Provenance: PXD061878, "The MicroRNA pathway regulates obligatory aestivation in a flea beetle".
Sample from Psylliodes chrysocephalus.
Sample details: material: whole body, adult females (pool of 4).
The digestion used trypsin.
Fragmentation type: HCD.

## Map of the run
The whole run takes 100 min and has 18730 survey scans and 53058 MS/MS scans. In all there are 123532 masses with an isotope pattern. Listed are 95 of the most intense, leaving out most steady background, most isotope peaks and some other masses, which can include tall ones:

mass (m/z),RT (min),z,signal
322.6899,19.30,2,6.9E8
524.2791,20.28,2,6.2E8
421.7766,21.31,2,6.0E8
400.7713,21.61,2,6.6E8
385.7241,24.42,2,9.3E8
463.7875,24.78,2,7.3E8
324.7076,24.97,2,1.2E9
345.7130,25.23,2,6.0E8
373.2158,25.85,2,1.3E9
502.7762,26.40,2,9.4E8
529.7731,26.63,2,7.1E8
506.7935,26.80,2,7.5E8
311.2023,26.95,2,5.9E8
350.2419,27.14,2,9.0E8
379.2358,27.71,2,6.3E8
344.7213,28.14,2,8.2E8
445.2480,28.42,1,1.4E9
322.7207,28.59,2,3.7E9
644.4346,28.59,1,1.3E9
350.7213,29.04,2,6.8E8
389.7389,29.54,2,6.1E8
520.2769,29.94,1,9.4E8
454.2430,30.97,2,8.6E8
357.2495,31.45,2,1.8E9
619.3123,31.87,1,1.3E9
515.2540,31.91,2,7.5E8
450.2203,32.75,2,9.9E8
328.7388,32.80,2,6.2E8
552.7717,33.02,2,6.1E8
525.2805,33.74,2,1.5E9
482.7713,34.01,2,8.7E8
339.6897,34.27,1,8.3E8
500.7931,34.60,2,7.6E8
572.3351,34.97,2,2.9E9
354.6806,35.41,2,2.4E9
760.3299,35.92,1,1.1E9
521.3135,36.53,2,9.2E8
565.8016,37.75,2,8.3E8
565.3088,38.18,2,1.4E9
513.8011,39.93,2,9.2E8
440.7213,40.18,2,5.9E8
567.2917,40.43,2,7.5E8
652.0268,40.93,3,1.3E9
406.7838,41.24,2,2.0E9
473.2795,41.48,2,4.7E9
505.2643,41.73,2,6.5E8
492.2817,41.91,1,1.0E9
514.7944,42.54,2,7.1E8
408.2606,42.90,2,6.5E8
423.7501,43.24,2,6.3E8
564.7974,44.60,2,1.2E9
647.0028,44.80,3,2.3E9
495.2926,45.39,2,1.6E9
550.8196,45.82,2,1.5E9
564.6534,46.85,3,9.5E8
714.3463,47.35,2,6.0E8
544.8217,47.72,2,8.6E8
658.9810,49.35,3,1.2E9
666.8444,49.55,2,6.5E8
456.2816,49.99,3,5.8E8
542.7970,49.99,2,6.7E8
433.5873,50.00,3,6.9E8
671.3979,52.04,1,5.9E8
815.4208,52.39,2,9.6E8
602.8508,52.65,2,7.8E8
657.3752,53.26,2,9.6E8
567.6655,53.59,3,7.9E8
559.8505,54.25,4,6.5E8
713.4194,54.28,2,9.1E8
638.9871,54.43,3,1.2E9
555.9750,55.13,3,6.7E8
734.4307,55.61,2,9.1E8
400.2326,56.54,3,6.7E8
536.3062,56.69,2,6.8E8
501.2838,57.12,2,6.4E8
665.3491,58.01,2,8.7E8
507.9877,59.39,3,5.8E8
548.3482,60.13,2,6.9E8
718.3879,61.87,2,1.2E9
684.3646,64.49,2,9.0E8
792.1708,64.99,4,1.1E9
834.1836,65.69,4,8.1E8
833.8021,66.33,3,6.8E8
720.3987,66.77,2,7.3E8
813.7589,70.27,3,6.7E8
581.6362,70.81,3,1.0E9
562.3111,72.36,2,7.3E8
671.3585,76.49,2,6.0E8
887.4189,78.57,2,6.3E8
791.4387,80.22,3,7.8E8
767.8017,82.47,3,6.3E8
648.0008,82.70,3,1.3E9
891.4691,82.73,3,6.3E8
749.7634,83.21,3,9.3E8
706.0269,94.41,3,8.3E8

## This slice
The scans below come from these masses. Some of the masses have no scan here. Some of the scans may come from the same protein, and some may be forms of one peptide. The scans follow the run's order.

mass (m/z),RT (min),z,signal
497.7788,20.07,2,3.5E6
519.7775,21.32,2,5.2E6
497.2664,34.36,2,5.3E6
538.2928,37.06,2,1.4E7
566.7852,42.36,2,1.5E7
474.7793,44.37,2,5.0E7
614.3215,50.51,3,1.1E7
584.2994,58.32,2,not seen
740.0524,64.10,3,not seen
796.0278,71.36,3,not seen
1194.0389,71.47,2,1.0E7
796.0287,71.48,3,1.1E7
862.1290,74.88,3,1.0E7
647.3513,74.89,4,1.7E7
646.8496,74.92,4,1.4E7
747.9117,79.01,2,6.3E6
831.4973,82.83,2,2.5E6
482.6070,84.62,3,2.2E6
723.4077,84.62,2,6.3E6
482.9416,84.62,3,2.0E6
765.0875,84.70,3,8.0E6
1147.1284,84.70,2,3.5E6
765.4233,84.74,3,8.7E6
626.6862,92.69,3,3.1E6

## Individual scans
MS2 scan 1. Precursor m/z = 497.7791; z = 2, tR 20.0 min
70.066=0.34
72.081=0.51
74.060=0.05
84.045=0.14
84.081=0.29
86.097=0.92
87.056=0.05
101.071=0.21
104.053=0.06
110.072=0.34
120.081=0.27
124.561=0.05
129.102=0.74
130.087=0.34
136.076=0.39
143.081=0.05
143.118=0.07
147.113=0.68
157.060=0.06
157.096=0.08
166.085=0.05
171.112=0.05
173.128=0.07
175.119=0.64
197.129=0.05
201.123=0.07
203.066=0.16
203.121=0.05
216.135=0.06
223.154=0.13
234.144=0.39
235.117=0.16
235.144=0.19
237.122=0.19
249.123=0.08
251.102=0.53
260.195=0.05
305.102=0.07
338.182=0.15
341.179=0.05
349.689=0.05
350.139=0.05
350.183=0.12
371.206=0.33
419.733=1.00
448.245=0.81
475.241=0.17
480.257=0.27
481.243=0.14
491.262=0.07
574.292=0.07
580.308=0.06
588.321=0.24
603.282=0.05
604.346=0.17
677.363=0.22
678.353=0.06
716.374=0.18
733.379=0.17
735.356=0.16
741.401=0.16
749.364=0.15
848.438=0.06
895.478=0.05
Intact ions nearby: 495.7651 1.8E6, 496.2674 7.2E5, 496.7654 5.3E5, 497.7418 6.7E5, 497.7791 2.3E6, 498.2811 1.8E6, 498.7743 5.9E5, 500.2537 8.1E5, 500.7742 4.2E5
Matched peaks: 419.733: y7²⁺, 86.097: immonium L/I, 448.245: y8²⁺, 129.102: a2, 147.113: y1, 72.081: immonium V, 70.066: immonium P, 130.087: y1-NH3, 110.072: immonium H, 371.206: y6²⁺, 84.081: immonium K-NH3, 604.346: y5, 741.401: y6, 235.117: int. PH, 735.356: b7, 157.096: b2, 491.262: y4, 848.438: b8, 895.478: y8, 260.195: y2
Candidates:
#1 VGPHIC[Carbamidomethyl]ALK [0.99]
Protein: Uridine 5'-monophosphate synthase (PSYICH_LOCUS11791, A0A9P0GGE8)

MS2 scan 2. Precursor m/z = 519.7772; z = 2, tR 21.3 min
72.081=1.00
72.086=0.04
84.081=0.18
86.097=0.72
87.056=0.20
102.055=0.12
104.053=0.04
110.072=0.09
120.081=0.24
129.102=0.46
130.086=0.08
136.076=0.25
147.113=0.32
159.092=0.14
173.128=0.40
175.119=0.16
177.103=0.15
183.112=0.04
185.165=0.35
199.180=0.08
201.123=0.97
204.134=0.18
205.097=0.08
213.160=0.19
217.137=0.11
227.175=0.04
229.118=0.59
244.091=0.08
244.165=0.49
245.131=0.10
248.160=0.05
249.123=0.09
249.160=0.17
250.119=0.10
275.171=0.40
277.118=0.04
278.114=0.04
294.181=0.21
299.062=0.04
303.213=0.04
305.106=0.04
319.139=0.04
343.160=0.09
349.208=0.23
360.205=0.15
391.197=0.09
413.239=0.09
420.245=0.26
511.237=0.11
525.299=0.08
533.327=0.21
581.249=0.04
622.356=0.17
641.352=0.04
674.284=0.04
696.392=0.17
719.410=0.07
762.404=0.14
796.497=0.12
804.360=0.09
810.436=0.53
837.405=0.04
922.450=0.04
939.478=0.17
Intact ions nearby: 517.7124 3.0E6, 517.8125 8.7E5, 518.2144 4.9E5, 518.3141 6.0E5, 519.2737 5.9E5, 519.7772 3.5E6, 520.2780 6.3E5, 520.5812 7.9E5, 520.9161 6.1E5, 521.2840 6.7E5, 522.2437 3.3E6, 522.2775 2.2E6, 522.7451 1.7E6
Matched peaks: 72.081: immonium V, 201.123: a2, 86.097: immonium L/I, 229.118: b2, 810.436: y7, 129.102: y1-H2O, 147.113: y1, 420.245: y4, 136.076: immonium Y, 349.208: y3, 533.327: y5, 87.056: immonium N, 84.081: immonium K-NH3, 696.392: y6, 939.478: y8, 102.055: immonium E, 250.119: int. NY-CO, 391.197: int. NYL, 343.160: b3, 130.086: y1-NH3, 244.091: int. EN, 248.160: y2, 922.450: y8-NH3, 278.114: int. NY
Candidates:
#1 VENYLATTK [0.99]
Protein: Uridine 5'-monophosphate synthase (PSYICH_LOCUS11791, A0A9P0GGE8)

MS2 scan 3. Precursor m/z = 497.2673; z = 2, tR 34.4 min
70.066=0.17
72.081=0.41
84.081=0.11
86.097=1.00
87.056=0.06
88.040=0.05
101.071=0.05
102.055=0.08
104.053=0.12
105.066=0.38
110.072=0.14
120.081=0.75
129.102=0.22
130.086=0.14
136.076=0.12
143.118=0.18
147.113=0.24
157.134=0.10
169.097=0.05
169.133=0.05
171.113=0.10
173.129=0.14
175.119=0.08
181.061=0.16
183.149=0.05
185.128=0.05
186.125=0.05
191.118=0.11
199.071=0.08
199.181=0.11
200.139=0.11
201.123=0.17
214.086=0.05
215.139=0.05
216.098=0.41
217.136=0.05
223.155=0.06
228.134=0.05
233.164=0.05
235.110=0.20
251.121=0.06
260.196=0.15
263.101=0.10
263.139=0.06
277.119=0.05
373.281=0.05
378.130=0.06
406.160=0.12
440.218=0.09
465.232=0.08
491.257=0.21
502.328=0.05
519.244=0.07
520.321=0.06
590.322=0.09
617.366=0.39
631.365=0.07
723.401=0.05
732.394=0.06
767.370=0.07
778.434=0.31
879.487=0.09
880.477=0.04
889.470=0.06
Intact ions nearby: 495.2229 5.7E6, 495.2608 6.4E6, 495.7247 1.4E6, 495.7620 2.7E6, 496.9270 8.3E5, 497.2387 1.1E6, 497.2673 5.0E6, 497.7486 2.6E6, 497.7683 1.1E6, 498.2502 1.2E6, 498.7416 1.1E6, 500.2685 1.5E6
Matched peaks: 86.097: immonium L/I, 120.081: immonium F, 216.098: b2, 778.434: y6, 147.113: y1, 129.102: y1-H2O, 260.196: y2, 130.086: y1-NH3, 406.160: int. FEE, 84.081: immonium K-NH3, 199.071: b2-NH3, 102.055: immonium E, 631.365: y5, 519.244: int. FEEI, 889.470: y7-NH3, 502.328: y4, 373.281: y3, 101.071: immonium Q
Candidates:
#1 SQFEEILK [0.99]
Protein: Neprilysin-2 (PSYICH_LOCUS11188, A0A9P0D6K2)

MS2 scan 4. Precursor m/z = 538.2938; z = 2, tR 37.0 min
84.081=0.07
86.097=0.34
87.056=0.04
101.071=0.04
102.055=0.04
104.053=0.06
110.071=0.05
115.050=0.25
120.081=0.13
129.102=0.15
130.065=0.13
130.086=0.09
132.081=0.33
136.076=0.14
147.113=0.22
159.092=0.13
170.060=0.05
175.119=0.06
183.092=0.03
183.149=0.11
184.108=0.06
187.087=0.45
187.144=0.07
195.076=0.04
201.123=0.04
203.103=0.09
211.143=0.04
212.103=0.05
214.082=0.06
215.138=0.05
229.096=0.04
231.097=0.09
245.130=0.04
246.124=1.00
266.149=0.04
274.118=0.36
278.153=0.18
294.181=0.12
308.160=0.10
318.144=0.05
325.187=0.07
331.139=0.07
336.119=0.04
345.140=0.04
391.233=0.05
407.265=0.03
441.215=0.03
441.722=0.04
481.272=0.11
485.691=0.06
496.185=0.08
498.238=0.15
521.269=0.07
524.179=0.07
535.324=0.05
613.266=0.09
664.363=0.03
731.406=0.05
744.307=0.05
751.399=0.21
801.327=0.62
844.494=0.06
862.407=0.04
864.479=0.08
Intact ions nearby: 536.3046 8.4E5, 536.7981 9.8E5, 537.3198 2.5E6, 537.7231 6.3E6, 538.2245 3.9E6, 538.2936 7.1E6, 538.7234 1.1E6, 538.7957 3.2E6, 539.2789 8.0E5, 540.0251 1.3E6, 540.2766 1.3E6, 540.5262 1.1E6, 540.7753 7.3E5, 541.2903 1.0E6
Matched peaks: 86.097: immonium L/I, 147.113: y1, 751.399: y6, 129.102: y1-H2O, 120.081: immonium F, 294.181: y2, 481.272: y8²⁺, 308.160: b3-NH3, 130.086: y1-NH3, 864.479: y7, 84.081: immonium K-NH3, 325.187: b3, 184.108: a2, 535.324: y4, 212.103: b2, 101.071: immonium Q, 102.055: immonium E, 345.140: int. SEQ, 87.056: a1, 195.076: b2-NH3, 664.363: y5, 407.265: y3
Candidates:
#1 NPISEQLFK [0.99]
Protein: Uridine 5'-monophosphate synthase (PSYICH_LOCUS11791, A0A9P0GGE8)
Apparently also in the isolation window: SWGMDGYMK/2 at m/z 537.72, with 274.118: b2, 278.153: y2, 331.139: b3, 441.215: y3, 498.238: y4, 613.266: y5, 744.307: y6, 801.327: y7

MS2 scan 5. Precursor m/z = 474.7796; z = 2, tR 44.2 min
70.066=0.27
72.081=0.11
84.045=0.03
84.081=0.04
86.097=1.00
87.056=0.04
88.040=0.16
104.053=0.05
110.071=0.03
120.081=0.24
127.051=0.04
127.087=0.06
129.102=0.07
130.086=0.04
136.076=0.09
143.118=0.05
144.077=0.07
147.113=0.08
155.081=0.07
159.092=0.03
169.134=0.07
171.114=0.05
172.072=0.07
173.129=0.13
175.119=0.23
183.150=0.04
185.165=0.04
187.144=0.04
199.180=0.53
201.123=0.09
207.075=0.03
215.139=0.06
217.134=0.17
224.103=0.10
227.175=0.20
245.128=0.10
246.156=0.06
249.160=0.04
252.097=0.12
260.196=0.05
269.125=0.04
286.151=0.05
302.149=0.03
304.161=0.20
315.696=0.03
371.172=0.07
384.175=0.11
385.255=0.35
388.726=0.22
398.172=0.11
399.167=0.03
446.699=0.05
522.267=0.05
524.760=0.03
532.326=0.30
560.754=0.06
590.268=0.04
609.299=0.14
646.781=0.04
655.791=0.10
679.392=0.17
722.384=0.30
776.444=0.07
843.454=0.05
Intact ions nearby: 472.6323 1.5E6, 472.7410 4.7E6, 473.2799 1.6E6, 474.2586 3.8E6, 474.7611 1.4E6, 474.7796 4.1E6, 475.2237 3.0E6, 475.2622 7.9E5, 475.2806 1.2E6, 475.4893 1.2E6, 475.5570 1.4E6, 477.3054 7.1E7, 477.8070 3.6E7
Matched peaks: 86.097: immonium L/I, 199.180: a2, 722.384: y6, 120.081: immonium F, 175.119: y1, 227.175: b2, 609.299: y5, 246.156: y2, 522.267: y4, 84.045: immonium E-H2O
Candidates:
#1 LILSFEAR [0.98]
Protein: Uridine 5'-monophosphate synthase (PSYICH_LOCUS11791, A0A9P0GGE8)

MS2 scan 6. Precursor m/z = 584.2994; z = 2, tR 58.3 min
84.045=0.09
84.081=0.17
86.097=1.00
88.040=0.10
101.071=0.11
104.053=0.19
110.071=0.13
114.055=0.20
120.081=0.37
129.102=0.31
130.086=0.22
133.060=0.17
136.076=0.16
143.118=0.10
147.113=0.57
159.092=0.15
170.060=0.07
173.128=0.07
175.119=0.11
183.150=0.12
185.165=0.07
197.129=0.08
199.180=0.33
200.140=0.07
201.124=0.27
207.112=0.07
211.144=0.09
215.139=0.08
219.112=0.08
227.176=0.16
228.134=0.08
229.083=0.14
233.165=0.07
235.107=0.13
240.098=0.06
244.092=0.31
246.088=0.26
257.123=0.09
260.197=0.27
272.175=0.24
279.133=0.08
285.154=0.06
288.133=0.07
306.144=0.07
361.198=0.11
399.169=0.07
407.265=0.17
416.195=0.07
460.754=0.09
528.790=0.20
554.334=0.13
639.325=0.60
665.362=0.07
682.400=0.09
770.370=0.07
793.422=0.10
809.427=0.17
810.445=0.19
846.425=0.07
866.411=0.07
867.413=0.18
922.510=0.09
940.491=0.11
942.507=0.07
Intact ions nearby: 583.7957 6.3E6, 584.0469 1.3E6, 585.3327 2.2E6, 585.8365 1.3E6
Matched peaks: 86.097: immonium L/I, 639.325: y5, 120.081: immonium F, 246.088: b2, 104.053: immonium M, 809.427: y7, 136.076: immonium Y, 175.119: y1, 922.510: y8, 416.195: b4, 399.169: b4-NH3, 285.154: int. NLG
Candidates:
#1 MNLGIPFYGR [0.90]
Protein: chitinase (PSYICH_LOCUS8298, A0A9P0GF88)

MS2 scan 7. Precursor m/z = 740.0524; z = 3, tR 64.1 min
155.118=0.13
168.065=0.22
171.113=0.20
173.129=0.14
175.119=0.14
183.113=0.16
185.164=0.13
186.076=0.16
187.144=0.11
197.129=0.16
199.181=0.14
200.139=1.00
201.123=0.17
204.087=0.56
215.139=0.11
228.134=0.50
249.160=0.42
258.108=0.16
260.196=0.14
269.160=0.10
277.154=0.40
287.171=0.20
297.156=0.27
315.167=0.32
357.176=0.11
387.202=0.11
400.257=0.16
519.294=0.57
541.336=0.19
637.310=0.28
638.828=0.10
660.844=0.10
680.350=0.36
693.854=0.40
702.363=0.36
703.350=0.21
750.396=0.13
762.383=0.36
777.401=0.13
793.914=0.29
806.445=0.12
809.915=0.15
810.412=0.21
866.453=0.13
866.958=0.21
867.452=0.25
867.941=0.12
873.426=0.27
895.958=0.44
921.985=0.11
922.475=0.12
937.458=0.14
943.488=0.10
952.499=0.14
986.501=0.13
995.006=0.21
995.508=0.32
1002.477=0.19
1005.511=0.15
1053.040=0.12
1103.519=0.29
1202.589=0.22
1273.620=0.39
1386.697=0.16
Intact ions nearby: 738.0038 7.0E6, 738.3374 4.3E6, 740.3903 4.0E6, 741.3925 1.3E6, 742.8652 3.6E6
Matched peaks: 200.139: a3, 519.294: y5, 228.134: b3, 895.958: y18²⁺, 693.854: y14²⁺, 1273.620: y13, 702.363: y22³⁺, 315.167: b4, 793.914: y16²⁺, 637.310: y13²⁺, 297.156: b4-H2O, 867.452: y17²⁺, 287.171: a4, 171.113: b2, 201.123: y2-NH3, 1386.697: y14, 952.499: y19²⁺, 750.396: y15²⁺, 806.445: y8, 1053.040: y22²⁺
Candidates:
#1 LGGSLGFSIIGGTDHSSIPFGAK [0.99]
Protein: PDZ domain-containing protein (PSYICH_LOCUS10371, A0A9P0D110)

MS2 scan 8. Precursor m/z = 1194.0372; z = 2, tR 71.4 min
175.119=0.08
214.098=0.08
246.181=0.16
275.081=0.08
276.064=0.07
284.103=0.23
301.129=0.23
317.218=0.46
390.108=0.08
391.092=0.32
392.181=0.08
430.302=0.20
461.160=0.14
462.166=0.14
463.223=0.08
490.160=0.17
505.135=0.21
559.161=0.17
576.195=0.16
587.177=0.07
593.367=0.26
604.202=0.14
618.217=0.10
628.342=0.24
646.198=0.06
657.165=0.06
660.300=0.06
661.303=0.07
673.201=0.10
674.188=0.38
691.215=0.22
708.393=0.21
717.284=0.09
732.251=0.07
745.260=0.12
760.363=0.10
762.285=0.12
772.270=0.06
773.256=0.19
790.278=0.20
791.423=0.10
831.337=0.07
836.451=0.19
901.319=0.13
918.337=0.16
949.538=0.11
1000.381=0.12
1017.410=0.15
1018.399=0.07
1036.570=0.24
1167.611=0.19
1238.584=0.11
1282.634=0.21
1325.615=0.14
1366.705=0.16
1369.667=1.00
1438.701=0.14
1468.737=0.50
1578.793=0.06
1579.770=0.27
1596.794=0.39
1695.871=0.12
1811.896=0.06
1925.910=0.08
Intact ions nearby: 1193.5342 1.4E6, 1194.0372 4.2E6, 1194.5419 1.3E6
Matched peaks: 1369.667: y12, 1468.737: y13, 317.218: y3, 1596.794: y14, 674.188: b5-NH3, 391.092: int. C[Carbamidomethyl]DD, 1579.770: y14-NH3, 593.367: y5, 1036.570: y9, 284.103: b2-NH3, 301.129: b2, 691.215: b5, 708.393: y6, 1282.634: y11, 505.135: int. NC[Carbamidomethyl]DD, 430.302: y4, 790.278: b6, 1167.611: y10, 836.451: y7, 773.256: b6-NH3, 490.160: int. C[Carbamidomethyl]DDV, 559.161: b4-NH3, 918.337: b7, 246.181: y2, 1017.410: b8, 461.160: b3, 901.319: b7-NH3, 1695.871: y15, 762.285: a6, 1000.381: b8-NH3, 949.538: y8, 673.201: b5-H2O, 275.081: int. NC[Carbamidomethyl], 1925.910: y17, 390.108: int. NC[Carbamidomethyl]D, 392.181: int. DYI, 463.223: int. DYIA, 276.064: int. C[Carbamidomethyl]D, 772.270: b6-H2O, 1578.793: y14-H2O
Candidates:
#1 WNC[Carbamidomethyl]DDVQVSDMSLQDYIAVK as its M+1 isotope [0.99]
Protein: Small ribosomal subunit protein uS7 domain-containing protein (PSYICH_LOCUS1263, A0A9P0CBT7)

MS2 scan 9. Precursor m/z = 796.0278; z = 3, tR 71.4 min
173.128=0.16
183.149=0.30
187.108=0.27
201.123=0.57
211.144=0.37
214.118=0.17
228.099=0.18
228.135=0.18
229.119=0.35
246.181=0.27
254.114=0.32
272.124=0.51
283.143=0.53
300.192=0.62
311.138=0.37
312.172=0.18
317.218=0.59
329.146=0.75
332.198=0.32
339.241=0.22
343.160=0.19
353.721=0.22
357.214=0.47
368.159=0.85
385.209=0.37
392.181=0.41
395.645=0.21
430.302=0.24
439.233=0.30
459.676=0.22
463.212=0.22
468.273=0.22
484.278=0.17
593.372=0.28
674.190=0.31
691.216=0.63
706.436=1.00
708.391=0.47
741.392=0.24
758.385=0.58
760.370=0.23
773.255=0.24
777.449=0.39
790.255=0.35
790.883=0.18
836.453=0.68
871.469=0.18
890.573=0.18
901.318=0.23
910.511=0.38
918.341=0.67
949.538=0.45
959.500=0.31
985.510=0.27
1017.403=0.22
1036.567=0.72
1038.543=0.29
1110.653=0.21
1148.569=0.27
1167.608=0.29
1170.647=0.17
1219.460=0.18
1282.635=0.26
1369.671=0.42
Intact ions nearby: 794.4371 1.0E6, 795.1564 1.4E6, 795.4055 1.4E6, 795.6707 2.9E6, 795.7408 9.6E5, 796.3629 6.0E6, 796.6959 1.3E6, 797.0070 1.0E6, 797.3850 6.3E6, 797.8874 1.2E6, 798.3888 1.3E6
Matched peaks: 1036.567: y9, 836.453: y7, 918.341: b7, 691.216: b5, 300.192: y3-NH3, 317.218: y3, 708.391: y6, 949.538: y8, 1369.671: y12, 392.181: int. DYI, 674.190: b5-NH3, 1167.608: y10, 593.372: y5, 246.181: y2, 1282.635: y11, 430.302: y4, 773.255: b6-NH3, 901.318: b7-NH3, 1017.403: b8, 343.160: int. DVQ, 1219.460: b10
Candidates:
#1 WNC[Carbamidomethyl]DDVQVSDMSLQDYIAVK [0.99]
Protein: Small ribosomal subunit protein uS7 domain-containing protein (PSYICH_LOCUS1263, A0A9P0CBT7)

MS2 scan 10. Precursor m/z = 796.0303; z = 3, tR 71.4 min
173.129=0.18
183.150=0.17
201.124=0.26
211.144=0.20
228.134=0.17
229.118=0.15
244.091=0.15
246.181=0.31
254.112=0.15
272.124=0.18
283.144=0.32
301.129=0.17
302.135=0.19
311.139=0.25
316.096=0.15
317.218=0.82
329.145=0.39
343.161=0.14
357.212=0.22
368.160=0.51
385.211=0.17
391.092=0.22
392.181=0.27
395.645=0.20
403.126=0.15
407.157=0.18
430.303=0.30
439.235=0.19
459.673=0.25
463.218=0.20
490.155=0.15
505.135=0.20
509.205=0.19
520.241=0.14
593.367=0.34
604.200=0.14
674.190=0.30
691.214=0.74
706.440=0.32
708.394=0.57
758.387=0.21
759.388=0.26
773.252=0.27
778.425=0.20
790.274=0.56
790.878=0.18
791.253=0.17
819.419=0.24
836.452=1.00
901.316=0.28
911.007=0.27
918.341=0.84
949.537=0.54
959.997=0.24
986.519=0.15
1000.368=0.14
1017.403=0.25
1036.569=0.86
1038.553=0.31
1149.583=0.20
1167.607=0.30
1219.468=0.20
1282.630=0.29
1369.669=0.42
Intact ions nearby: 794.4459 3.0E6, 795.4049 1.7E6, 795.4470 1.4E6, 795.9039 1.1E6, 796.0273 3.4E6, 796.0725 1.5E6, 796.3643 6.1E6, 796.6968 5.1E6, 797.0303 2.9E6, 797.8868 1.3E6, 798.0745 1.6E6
The same precursor as scan 9 and at about the same time. Recurring here: that scan's y5, y6, y7, y8, y9, y10, y11 and y12.
Matched peaks: 836.452: y7, 1036.569: y9, 918.341: b7, 317.218: y3, 691.214: b5, 708.394: y6, 949.537: y8, 1369.669: y12, 593.367: y5, 246.181: y2, 674.190: b5-NH3, 1167.607: y10, 430.303: y4, 1282.630: y11, 901.316: b7-NH3, 773.252: b6-NH3, 392.181: int. DYI, 201.124: int. SL, 1017.403: b8, 819.419: y7-NH3, 391.092: int. C[Carbamidomethyl]DD, 463.218: int. DYIA, 1219.468: b10, 505.135: int. NC[Carbamidomethyl]DD, 302.135: int. VSD, 173.129: int. SL-CO, 407.157: int. QDY, 301.129: b2, 228.134: int. VQ, 244.091: int. QD, 343.161: int. DVQ, 520.241: int. LQDY
Candidates:
#1 WNC[Carbamidomethyl]DDVQVSDMSLQDYIAVK [0.99]
Protein: Small ribosomal subunit protein uS7 domain-containing protein (PSYICH_LOCUS1263, A0A9P0CBT7)

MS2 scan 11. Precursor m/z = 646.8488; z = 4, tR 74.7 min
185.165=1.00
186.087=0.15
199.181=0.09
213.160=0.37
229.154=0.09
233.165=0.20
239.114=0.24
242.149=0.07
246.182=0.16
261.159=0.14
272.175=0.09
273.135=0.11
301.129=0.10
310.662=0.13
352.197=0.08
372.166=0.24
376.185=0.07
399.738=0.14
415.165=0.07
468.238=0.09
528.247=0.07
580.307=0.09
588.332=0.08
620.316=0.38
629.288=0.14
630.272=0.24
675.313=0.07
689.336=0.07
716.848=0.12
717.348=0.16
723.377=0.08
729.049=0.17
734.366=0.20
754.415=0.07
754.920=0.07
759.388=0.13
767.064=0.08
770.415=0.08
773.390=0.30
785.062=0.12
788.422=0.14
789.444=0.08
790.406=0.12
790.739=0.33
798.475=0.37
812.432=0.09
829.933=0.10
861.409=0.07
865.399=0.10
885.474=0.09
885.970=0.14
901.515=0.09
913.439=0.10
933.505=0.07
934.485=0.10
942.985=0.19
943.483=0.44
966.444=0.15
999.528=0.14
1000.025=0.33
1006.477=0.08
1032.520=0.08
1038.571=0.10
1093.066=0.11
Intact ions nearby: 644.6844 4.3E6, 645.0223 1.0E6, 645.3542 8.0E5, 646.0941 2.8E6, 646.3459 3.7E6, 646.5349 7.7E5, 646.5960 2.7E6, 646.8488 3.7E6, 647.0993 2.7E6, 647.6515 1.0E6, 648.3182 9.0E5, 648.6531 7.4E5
Matched peaks: 798.475: y7, 773.390: b13²⁺, 239.114: b2, 717.348: b12²⁺ M+1, 399.738: y7²⁺, 716.848: b12²⁺, 829.933: b14²⁺, 580.307: b5, 352.197: b3, 588.332: y5
Candidates:
#1 THIDILEDFHPNLLQPLQEIAK [0.90]
Protein: Uridine 5'-monophosphate synthase (PSYICH_LOCUS11791, A0A9P0GGE8)

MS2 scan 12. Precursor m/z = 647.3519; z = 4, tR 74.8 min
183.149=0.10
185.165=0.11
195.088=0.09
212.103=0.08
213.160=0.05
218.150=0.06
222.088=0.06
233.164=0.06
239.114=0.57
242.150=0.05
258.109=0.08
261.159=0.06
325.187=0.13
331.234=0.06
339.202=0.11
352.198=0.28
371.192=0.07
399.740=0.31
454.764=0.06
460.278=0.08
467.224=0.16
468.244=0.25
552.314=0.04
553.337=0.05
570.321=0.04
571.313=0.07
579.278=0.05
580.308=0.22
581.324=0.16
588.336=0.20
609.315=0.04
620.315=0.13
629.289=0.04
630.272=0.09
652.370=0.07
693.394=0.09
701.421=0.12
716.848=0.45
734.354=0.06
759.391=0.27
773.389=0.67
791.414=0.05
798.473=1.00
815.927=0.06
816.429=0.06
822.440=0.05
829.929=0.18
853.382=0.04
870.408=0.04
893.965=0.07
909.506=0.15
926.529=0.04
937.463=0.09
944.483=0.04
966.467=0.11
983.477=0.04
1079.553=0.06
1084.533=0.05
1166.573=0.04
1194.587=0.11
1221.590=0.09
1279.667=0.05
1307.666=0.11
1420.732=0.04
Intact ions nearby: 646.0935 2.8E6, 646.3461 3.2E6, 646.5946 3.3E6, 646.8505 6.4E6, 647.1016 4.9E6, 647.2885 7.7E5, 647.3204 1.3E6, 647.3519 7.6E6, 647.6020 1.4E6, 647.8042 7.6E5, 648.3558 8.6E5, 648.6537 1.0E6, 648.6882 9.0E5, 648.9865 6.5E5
Matched peaks: 798.473: y7, 773.389: b13²⁺, 239.114: b2, 716.848: b12²⁺, 399.740: y7²⁺, 352.198: b3, 468.244: int. PLQE, 580.308: b5, 588.336: y5, 829.929: b14²⁺, 467.224: b4, 909.506: y8-NH3, 325.187: int. PNL, 701.421: y6, 339.202: int. LQP, 1221.590: b10, 693.394: b6, 937.463: b8, 460.278: y4, 258.109: int. QE, 212.103: int. PN, 571.313: y5-NH3, 893.965: b15²⁺, 371.192: int. LQE, 652.370: int. PLQEIA, 454.764: y8-H2O²⁺, 218.150: y2, 331.234: y3, 242.150: int. LQ, 1084.533: b9, 822.440: b7, 926.529: y8, 552.314: a5, 570.321: y5-H2O
Candidates:
#1 THIDILEDFHPNLLQPLQEIAK as its M+2 isotope [0.99]
Protein: Uridine 5'-monophosphate synthase (PSYICH_LOCUS11791, A0A9P0GGE8)

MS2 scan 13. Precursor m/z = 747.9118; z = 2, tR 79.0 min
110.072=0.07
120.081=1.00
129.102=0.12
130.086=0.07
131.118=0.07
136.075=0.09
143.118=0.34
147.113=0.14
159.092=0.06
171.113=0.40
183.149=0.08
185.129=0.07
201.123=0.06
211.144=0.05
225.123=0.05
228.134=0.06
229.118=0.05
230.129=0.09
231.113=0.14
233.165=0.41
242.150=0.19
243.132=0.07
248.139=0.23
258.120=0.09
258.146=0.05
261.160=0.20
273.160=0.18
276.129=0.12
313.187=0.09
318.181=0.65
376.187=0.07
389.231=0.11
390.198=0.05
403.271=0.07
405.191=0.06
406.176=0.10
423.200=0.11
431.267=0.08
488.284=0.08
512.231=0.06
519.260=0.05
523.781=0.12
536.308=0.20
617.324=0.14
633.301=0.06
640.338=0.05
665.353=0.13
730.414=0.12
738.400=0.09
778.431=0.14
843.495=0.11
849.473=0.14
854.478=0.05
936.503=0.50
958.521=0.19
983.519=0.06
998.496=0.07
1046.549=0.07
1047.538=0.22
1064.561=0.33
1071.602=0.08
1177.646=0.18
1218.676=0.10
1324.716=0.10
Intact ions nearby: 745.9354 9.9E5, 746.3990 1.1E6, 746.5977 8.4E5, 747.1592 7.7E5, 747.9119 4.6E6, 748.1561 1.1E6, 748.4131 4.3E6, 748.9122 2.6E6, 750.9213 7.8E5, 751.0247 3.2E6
Matched peaks: 120.081: immonium F, 318.181: b3, 936.503: y8, 233.165: int. FL-CO, 171.113: b2, 143.118: a2, 1064.561: y9, 1047.538: y9-NH3, 261.160: int. FL, 536.308: y4, 242.150: int. LQ, 1177.646: y10, 778.431: y6, 147.113: y1, 849.473: y7, 665.353: y5, 523.781: y9-H2O²⁺, 129.102: y1-H2O, 1324.716: y11, 488.284: int. VFLQ, 431.267: b4, 243.132: int. LE, 1046.549: y9-H2O, 130.086: y1-NH3, 403.271: a4, 185.129: int. AL, 225.123: int. LE-H2O, 258.146: y2-H2O
Candidates:
#1 AVFLQSALEFLEK [0.99]
Protein: chitinase (PSYICH_LOCUS8298, A0A9P0GF88)

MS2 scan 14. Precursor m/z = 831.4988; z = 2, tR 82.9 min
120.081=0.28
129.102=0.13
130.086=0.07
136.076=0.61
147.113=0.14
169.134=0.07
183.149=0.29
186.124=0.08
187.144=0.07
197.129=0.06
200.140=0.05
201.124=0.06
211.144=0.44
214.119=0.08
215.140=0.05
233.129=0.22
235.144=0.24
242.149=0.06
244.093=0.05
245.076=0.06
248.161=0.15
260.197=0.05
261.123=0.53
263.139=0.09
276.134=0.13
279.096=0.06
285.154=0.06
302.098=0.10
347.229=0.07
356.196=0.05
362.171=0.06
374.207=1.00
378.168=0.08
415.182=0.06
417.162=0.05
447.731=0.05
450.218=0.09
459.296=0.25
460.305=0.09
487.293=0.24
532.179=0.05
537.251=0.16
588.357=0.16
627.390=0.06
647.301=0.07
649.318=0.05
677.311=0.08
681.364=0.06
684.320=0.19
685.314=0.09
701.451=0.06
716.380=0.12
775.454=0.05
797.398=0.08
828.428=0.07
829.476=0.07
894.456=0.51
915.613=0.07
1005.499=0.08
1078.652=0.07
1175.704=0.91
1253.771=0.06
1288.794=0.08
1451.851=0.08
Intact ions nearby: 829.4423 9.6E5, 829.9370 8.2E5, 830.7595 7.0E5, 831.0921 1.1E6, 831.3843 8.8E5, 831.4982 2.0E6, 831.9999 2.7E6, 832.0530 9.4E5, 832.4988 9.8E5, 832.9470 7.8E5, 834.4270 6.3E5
Matched peaks: 374.207: b3, 1175.704: y10, 136.076: immonium Y, 261.123: int. PY, 211.144: b2, 183.149: a2, 459.296: a4, 487.293: b4, 233.129: int. PY-CO, 588.357: y10²⁺, 147.113: y1, 129.102: y1-H2O, 1288.794: y11, 1451.851: y12, 347.229: y3, 1078.652: y9, 187.144: int. TL-CO, 130.086: y1-NH3, 362.171: int. PYT, 701.451: y6, 197.129: int. TL-H2O, 201.124: int. LS, 242.149: int. LQ, 356.196: b3-H2O, 260.197: y2, 215.140: int. TL
Candidates:
#1 LPYLPYTLLQLSLK [0.99]
Protein: PDZ domain-containing protein (PSYICH_LOCUS10371, A0A9P0D110)

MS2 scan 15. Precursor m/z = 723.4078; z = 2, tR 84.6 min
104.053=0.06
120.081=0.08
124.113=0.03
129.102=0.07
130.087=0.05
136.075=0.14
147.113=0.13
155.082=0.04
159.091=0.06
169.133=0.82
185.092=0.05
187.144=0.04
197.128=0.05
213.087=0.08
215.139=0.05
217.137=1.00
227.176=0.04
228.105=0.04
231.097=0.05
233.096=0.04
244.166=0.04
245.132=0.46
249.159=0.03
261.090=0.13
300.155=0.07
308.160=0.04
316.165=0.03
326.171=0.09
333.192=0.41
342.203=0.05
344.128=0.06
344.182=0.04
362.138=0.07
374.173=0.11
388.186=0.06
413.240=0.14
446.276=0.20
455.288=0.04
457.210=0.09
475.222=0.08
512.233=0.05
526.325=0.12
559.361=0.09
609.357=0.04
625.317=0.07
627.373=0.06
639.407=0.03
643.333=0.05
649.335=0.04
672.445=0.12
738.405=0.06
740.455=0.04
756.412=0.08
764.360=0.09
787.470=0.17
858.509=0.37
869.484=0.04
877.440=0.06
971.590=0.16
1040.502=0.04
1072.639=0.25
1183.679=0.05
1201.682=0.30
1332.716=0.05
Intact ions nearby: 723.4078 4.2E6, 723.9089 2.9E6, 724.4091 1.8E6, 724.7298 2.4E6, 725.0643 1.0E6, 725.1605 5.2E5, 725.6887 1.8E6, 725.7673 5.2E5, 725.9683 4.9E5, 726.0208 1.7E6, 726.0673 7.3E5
Matched peaks: 217.137: a2, 245.132: b2, 333.192: y2, 858.509: y7, 1201.682: y10, 1072.639: y9, 446.276: y3, 787.470: y6, 971.590: y8, 413.240: int. LADL, 261.090: int. ME, 147.113: y1, 672.445: y5, 374.173: b3, 326.171: int. ETL-H2O, 559.361: y4, 457.210: b4-H2O, 475.222: b4, 213.087: int. ET-H2O, 300.155: int. LAD, 129.102: y1-H2O, 362.138: int. MET, 344.128: int. MET-H2O, 159.091: immonium W, 104.053: immonium M, 1332.716: y11, 342.203: int. DLL, 215.139: int. TL, 1183.679: y10-H2O, 231.097: int. ET, 130.087: y1-NH3, 197.128: int. TL-H2O, 227.176: int. LL, 187.144: int. TL-CO, 233.096: int. ME-CO, 344.182: int. ETL, 455.288: int. DLLI, 316.165: y2-NH3
Candidates:
#1 LMETLADLLIWK [0.99]
Protein: Uridine 5'-monophosphate synthase (PSYICH_LOCUS11791, A0A9P0GGE8)

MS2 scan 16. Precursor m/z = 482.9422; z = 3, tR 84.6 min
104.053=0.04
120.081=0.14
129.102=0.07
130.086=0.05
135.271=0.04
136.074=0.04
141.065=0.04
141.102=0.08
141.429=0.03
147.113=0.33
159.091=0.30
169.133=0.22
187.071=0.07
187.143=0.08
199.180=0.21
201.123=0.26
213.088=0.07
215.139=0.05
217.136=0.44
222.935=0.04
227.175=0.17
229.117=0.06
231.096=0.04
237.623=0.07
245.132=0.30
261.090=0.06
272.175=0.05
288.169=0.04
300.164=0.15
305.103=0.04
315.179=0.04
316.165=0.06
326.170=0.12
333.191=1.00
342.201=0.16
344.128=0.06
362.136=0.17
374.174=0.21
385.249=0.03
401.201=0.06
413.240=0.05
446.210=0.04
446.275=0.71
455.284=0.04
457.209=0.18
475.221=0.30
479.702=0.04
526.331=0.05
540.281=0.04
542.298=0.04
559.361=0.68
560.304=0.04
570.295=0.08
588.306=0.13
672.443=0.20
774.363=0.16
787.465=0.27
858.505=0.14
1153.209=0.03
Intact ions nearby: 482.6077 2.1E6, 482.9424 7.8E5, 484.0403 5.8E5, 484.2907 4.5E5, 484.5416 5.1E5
Matched peaks: 333.191: y2, 446.275: y3, 559.361: y4, 217.136: a2, 147.113: y1, 475.221: b4, 159.091: immonium W, 245.132: b2, 787.465: y6, 201.123: int. DL-CO, 199.180: int. LL-CO, 374.174: b3, 672.443: y5, 457.209: b4-H2O, 362.136: int. MET, 227.175: int. LL, 774.363: b7, 342.201: int. DLL, 858.505: y7, 588.306: b5, 570.295: b5-H2O, 187.143: int. TL-CO, 187.071: int. AD, 213.088: int. ET-H2O, 129.102: y1-H2O, 229.117: int. DL, 316.165: y2-NH3, 401.201: int. TLAD, 344.128: int. MET-H2O, 261.090: int. ME, 130.086: y1-NH3, 215.139: int. TL, 413.240: int. LADL, 104.053: immonium M, 231.096: int. ET, 315.179: y2-H2O, 455.284: int. DLLI
Candidates:
#1 LMETLADLLIWK as its M+1 isotope [0.99]
Protein: Uridine 5'-monophosphate synthase (PSYICH_LOCUS11791, A0A9P0GGE8)

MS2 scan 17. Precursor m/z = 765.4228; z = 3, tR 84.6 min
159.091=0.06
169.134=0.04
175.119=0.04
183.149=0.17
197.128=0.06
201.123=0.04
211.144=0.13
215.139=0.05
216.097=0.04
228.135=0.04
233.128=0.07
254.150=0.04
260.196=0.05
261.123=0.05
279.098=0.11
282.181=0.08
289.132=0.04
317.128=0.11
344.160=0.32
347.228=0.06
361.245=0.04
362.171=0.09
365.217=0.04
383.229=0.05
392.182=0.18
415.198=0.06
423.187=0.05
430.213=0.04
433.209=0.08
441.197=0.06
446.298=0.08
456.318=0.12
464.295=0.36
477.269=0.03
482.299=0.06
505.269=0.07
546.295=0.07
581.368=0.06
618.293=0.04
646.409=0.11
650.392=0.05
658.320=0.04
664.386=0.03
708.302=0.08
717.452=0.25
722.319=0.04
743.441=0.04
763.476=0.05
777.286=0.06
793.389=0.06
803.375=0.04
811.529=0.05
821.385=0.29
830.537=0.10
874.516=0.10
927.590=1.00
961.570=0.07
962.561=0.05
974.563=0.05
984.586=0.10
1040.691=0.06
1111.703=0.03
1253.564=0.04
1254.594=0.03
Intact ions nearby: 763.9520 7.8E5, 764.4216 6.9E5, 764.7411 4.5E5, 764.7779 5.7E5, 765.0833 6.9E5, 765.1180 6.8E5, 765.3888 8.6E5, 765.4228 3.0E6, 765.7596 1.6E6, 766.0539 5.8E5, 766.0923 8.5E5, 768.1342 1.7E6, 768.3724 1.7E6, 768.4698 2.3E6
Matched peaks: 927.590: y9, 464.295: y9²⁺, 344.160: int. PYT-H2O, 821.385: b7, 717.452: y7, 392.182: b3, 183.149: int. LP-CO, 211.144: int. LP, 279.098: b2, 317.128: int. C[Carbamidomethyl]GV, 646.409: y6, 830.537: y8, 362.171: int. PYT, 282.181: int. ALP, 433.209: int. PYTA, 446.298: y4, 505.269: b4, 546.295: int. PYTAL, 233.128: int. PY-CO, 482.299: int. PIATV, 581.368: int. PIATVV, 793.389: a7, 197.128: int. VP, 347.228: y3, 261.123: int. PY, 215.139: y4-NH3²⁺, 260.196: y2, 383.229: int. TALP, 803.375: b7-H2O, 201.123: int. TV, 722.319: b6, 169.134: int. VP-CO, 254.150: int. GVP, 430.213: int. IC[Carbamidomethyl]GV, 1111.703: y11, 477.269: a4
Candidates:
#1 YDLIC[Carbamidomethyl]GVPYTALPIATVVSIK as its M+1 isotope [0.99]
Protein: Uridine 5'-monophosphate synthase (PSYICH_LOCUS11791, A0A9P0GGE8)

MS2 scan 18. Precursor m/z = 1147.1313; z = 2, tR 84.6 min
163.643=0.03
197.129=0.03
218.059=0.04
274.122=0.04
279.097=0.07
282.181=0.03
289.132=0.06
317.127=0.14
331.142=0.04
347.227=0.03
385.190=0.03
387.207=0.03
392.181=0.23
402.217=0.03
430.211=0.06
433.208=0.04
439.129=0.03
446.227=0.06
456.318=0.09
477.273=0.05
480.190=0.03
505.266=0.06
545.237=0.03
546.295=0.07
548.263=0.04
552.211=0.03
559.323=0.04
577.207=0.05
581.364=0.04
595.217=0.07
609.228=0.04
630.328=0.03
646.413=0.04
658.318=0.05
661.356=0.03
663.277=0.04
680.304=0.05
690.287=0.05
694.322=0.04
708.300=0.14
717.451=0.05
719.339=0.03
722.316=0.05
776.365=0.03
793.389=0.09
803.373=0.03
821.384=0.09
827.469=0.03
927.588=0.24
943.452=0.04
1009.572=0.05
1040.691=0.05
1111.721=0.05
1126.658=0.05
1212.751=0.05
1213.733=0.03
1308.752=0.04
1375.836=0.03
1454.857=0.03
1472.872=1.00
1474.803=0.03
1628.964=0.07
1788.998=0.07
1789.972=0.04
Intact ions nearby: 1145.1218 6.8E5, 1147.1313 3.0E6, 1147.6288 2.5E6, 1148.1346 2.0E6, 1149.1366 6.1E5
Matched peaks: 1472.872: y14, 927.588: y9, 392.181: b3, 317.127: int. C[Carbamidomethyl]GV, 821.384: b7, 793.389: a7, 1788.998: y17, 546.295: int. PYTAL, 279.097: b2, 1628.964: y16, 430.211: int. IC[Carbamidomethyl]GV, 505.266: b4, 1212.751: y12, 722.316: b6, 717.451: y7, 1111.721: y11, 477.273: a4, 581.364: int. PIATVV, 274.122: int. IC[Carbamidomethyl], 646.413: y6, 433.208: int. PYTA, 694.322: a6, 331.142: int. IC[Carbamidomethyl]G, 218.059: int. C[Carbamidomethyl]G, 1454.857: y14-H2O, 197.129: int. VP, 347.227: y3, 387.207: int. LIC[Carbamidomethyl], 803.373: b7-H2O, 1375.836: y13, 282.181: int. ALP
Candidates:
#1 YDLIC[Carbamidomethyl]GVPYTALPIATVVSIK [0.99]
Protein: Uridine 5'-monophosphate synthase (PSYICH_LOCUS11791, A0A9P0GGE8)

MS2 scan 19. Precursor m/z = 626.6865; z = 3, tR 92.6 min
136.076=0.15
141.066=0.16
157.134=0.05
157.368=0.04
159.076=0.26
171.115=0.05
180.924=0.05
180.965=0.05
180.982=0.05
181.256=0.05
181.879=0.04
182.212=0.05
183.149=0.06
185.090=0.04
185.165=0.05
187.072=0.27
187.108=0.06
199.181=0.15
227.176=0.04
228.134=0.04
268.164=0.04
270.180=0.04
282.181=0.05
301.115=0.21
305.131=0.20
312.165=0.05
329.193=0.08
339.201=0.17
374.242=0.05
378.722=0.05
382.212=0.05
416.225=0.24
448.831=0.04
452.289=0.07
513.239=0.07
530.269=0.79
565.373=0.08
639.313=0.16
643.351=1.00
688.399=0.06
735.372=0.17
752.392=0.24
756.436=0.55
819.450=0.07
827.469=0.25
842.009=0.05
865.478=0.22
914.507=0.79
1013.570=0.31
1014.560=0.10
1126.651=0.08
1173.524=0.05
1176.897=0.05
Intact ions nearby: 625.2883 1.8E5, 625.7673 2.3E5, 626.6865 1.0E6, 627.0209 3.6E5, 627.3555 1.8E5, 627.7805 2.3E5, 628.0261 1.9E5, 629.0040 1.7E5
Matched peaks: 643.351: y6, 914.507: y9, 530.269: y5, 756.436: y7, 1013.570: y10, 187.072: b2, 159.076: a2, 827.469: y8, 752.392: b7, 416.225: y4, 865.478: b8, 301.115: b3, 339.201: int. PLQ, 735.372: b7-NH3, 639.313: b6, 199.181: int. IL-CO, 329.193: y3, 1126.651: y11, 565.373: int. PLQIL, 452.289: int. PLQI, 513.239: y5-NH3, 187.108: int. VS, 312.165: y3-NH3, 378.722: y7²⁺, 228.134: int. IN, 227.176: int. IL
Candidates:
#1 GENPLQILVSAIINSGPR [0.99]
Protein: Small ribosomal subunit protein uS7 domain-containing protein (PSYICH_LOCUS1263, A0A9P0CBT7)

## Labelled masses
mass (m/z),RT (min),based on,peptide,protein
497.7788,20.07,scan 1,VGPHIC[Carbamidomethyl]ALK,Uridine 5'-monophosphate synthase (A0A9P0GGE8)
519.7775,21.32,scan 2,VENYLATTK,Uridine 5'-monophosphate synthase (A0A9P0GGE8)
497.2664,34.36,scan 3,SQFEEILK,Neprilysin-2 (A0A9P0D6K2)
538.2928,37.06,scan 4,NPISEQLFK,Uridine 5'-monophosphate synthase (A0A9P0GGE8)
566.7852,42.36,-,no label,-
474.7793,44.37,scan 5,LILSFEAR,Uridine 5'-monophosphate synthase (A0A9P0GGE8)
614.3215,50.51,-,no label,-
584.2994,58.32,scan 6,MNLGIPFYGR,chitinase (A0A9P0GF88)
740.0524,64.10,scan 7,LGGSLGFSIIGGTDHSSIPFGAK,PDZ domain-containing protein (A0A9P0D110)
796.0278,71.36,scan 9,WNC[Carbamidomethyl]DDVQVSDMSLQDYIAVK,Small ribosomal subunit protein uS7 domain-containing protein (A0A9P0CBT7)
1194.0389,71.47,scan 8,WNC[Carbamidomethyl]DDVQVSDMSLQDYIAVK as its M+1 isotope,Small ribosomal subunit protein uS7 domain-containing protein (A0A9P0CBT7)
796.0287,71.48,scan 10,WNC[Carbamidomethyl]DDVQVSDMSLQDYIAVK,Small ribosomal subunit protein uS7 domain-containing protein (A0A9P0CBT7)
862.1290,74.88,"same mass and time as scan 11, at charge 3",THIDILEDFHPNLLQPLQEIAK,Uridine 5'-monophosphate synthase (A0A9P0GGE8)
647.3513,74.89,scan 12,THIDILEDFHPNLLQPLQEIAK as its M+2 isotope,Uridine 5'-monophosphate synthase (A0A9P0GGE8)
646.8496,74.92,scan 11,THIDILEDFHPNLLQPLQEIAK,Uridine 5'-monophosphate synthase (A0A9P0GGE8)
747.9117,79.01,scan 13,AVFLQSALEFLEK,chitinase (A0A9P0GF88)
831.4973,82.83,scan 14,LPYLPYTLLQLSLK,PDZ domain-containing protein (A0A9P0D110)
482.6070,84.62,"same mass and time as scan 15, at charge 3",LMETLADLLIWK,Uridine 5'-monophosphate synthase (A0A9P0GGE8)
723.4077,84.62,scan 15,LMETLADLLIWK,Uridine 5'-monophosphate synthase (A0A9P0GGE8)
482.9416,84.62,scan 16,LMETLADLLIWK as its M+1 isotope,Uridine 5'-monophosphate synthase (A0A9P0GGE8)
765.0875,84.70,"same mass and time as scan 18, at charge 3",YDLIC[Carbamidomethyl]GVPYTALPIATVVSIK,Uridine 5'-monophosphate synthase (A0A9P0GGE8)
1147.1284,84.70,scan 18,YDLIC[Carbamidomethyl]GVPYTALPIATVVSIK,Uridine 5'-monophosphate synthase (A0A9P0GGE8)
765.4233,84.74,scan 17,YDLIC[Carbamidomethyl]GVPYTALPIATVVSIK as its M+1 isotope,Uridine 5'-monophosphate synthase (A0A9P0GGE8)
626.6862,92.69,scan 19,GENPLQILVSAIINSGPR,Small ribosomal subunit protein uS7 domain-containing protein (A0A9P0CBT7)

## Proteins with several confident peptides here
- Scans 1, 2, 4, 5, 11, 12, 15, 16, 17 and 18: 7 peptides of Uridine 5'-monophosphate synthase (PSYICH_LOCUS11791, A0A9P0GGE8). These scans cover residues 46-57, 64-84, 193-201, 216-223, 229-237 and 265-295 of its 475 residues.
- Scans 6 and 13: 2 peptides of chitinase (PSYICH_LOCUS8298, A0A9P0GF88). These scans cover residues 121-133 and 258-267 of its 490 residues.
- Scans 7 and 14: 2 peptides of PDZ domain-containing protein (PSYICH_LOCUS10371, A0A9P0D110). These scans cover residues 371-384 and 1162-1184 of its 2281 residues.
- Scans 8, 9, 10 and 19: 2 peptides of Small ribosomal subunit protein uS7 domain-containing protein (PSYICH_LOCUS1263, A0A9P0CBT7). These scans cover residues 31-50 and 113-130 of its 212 residues.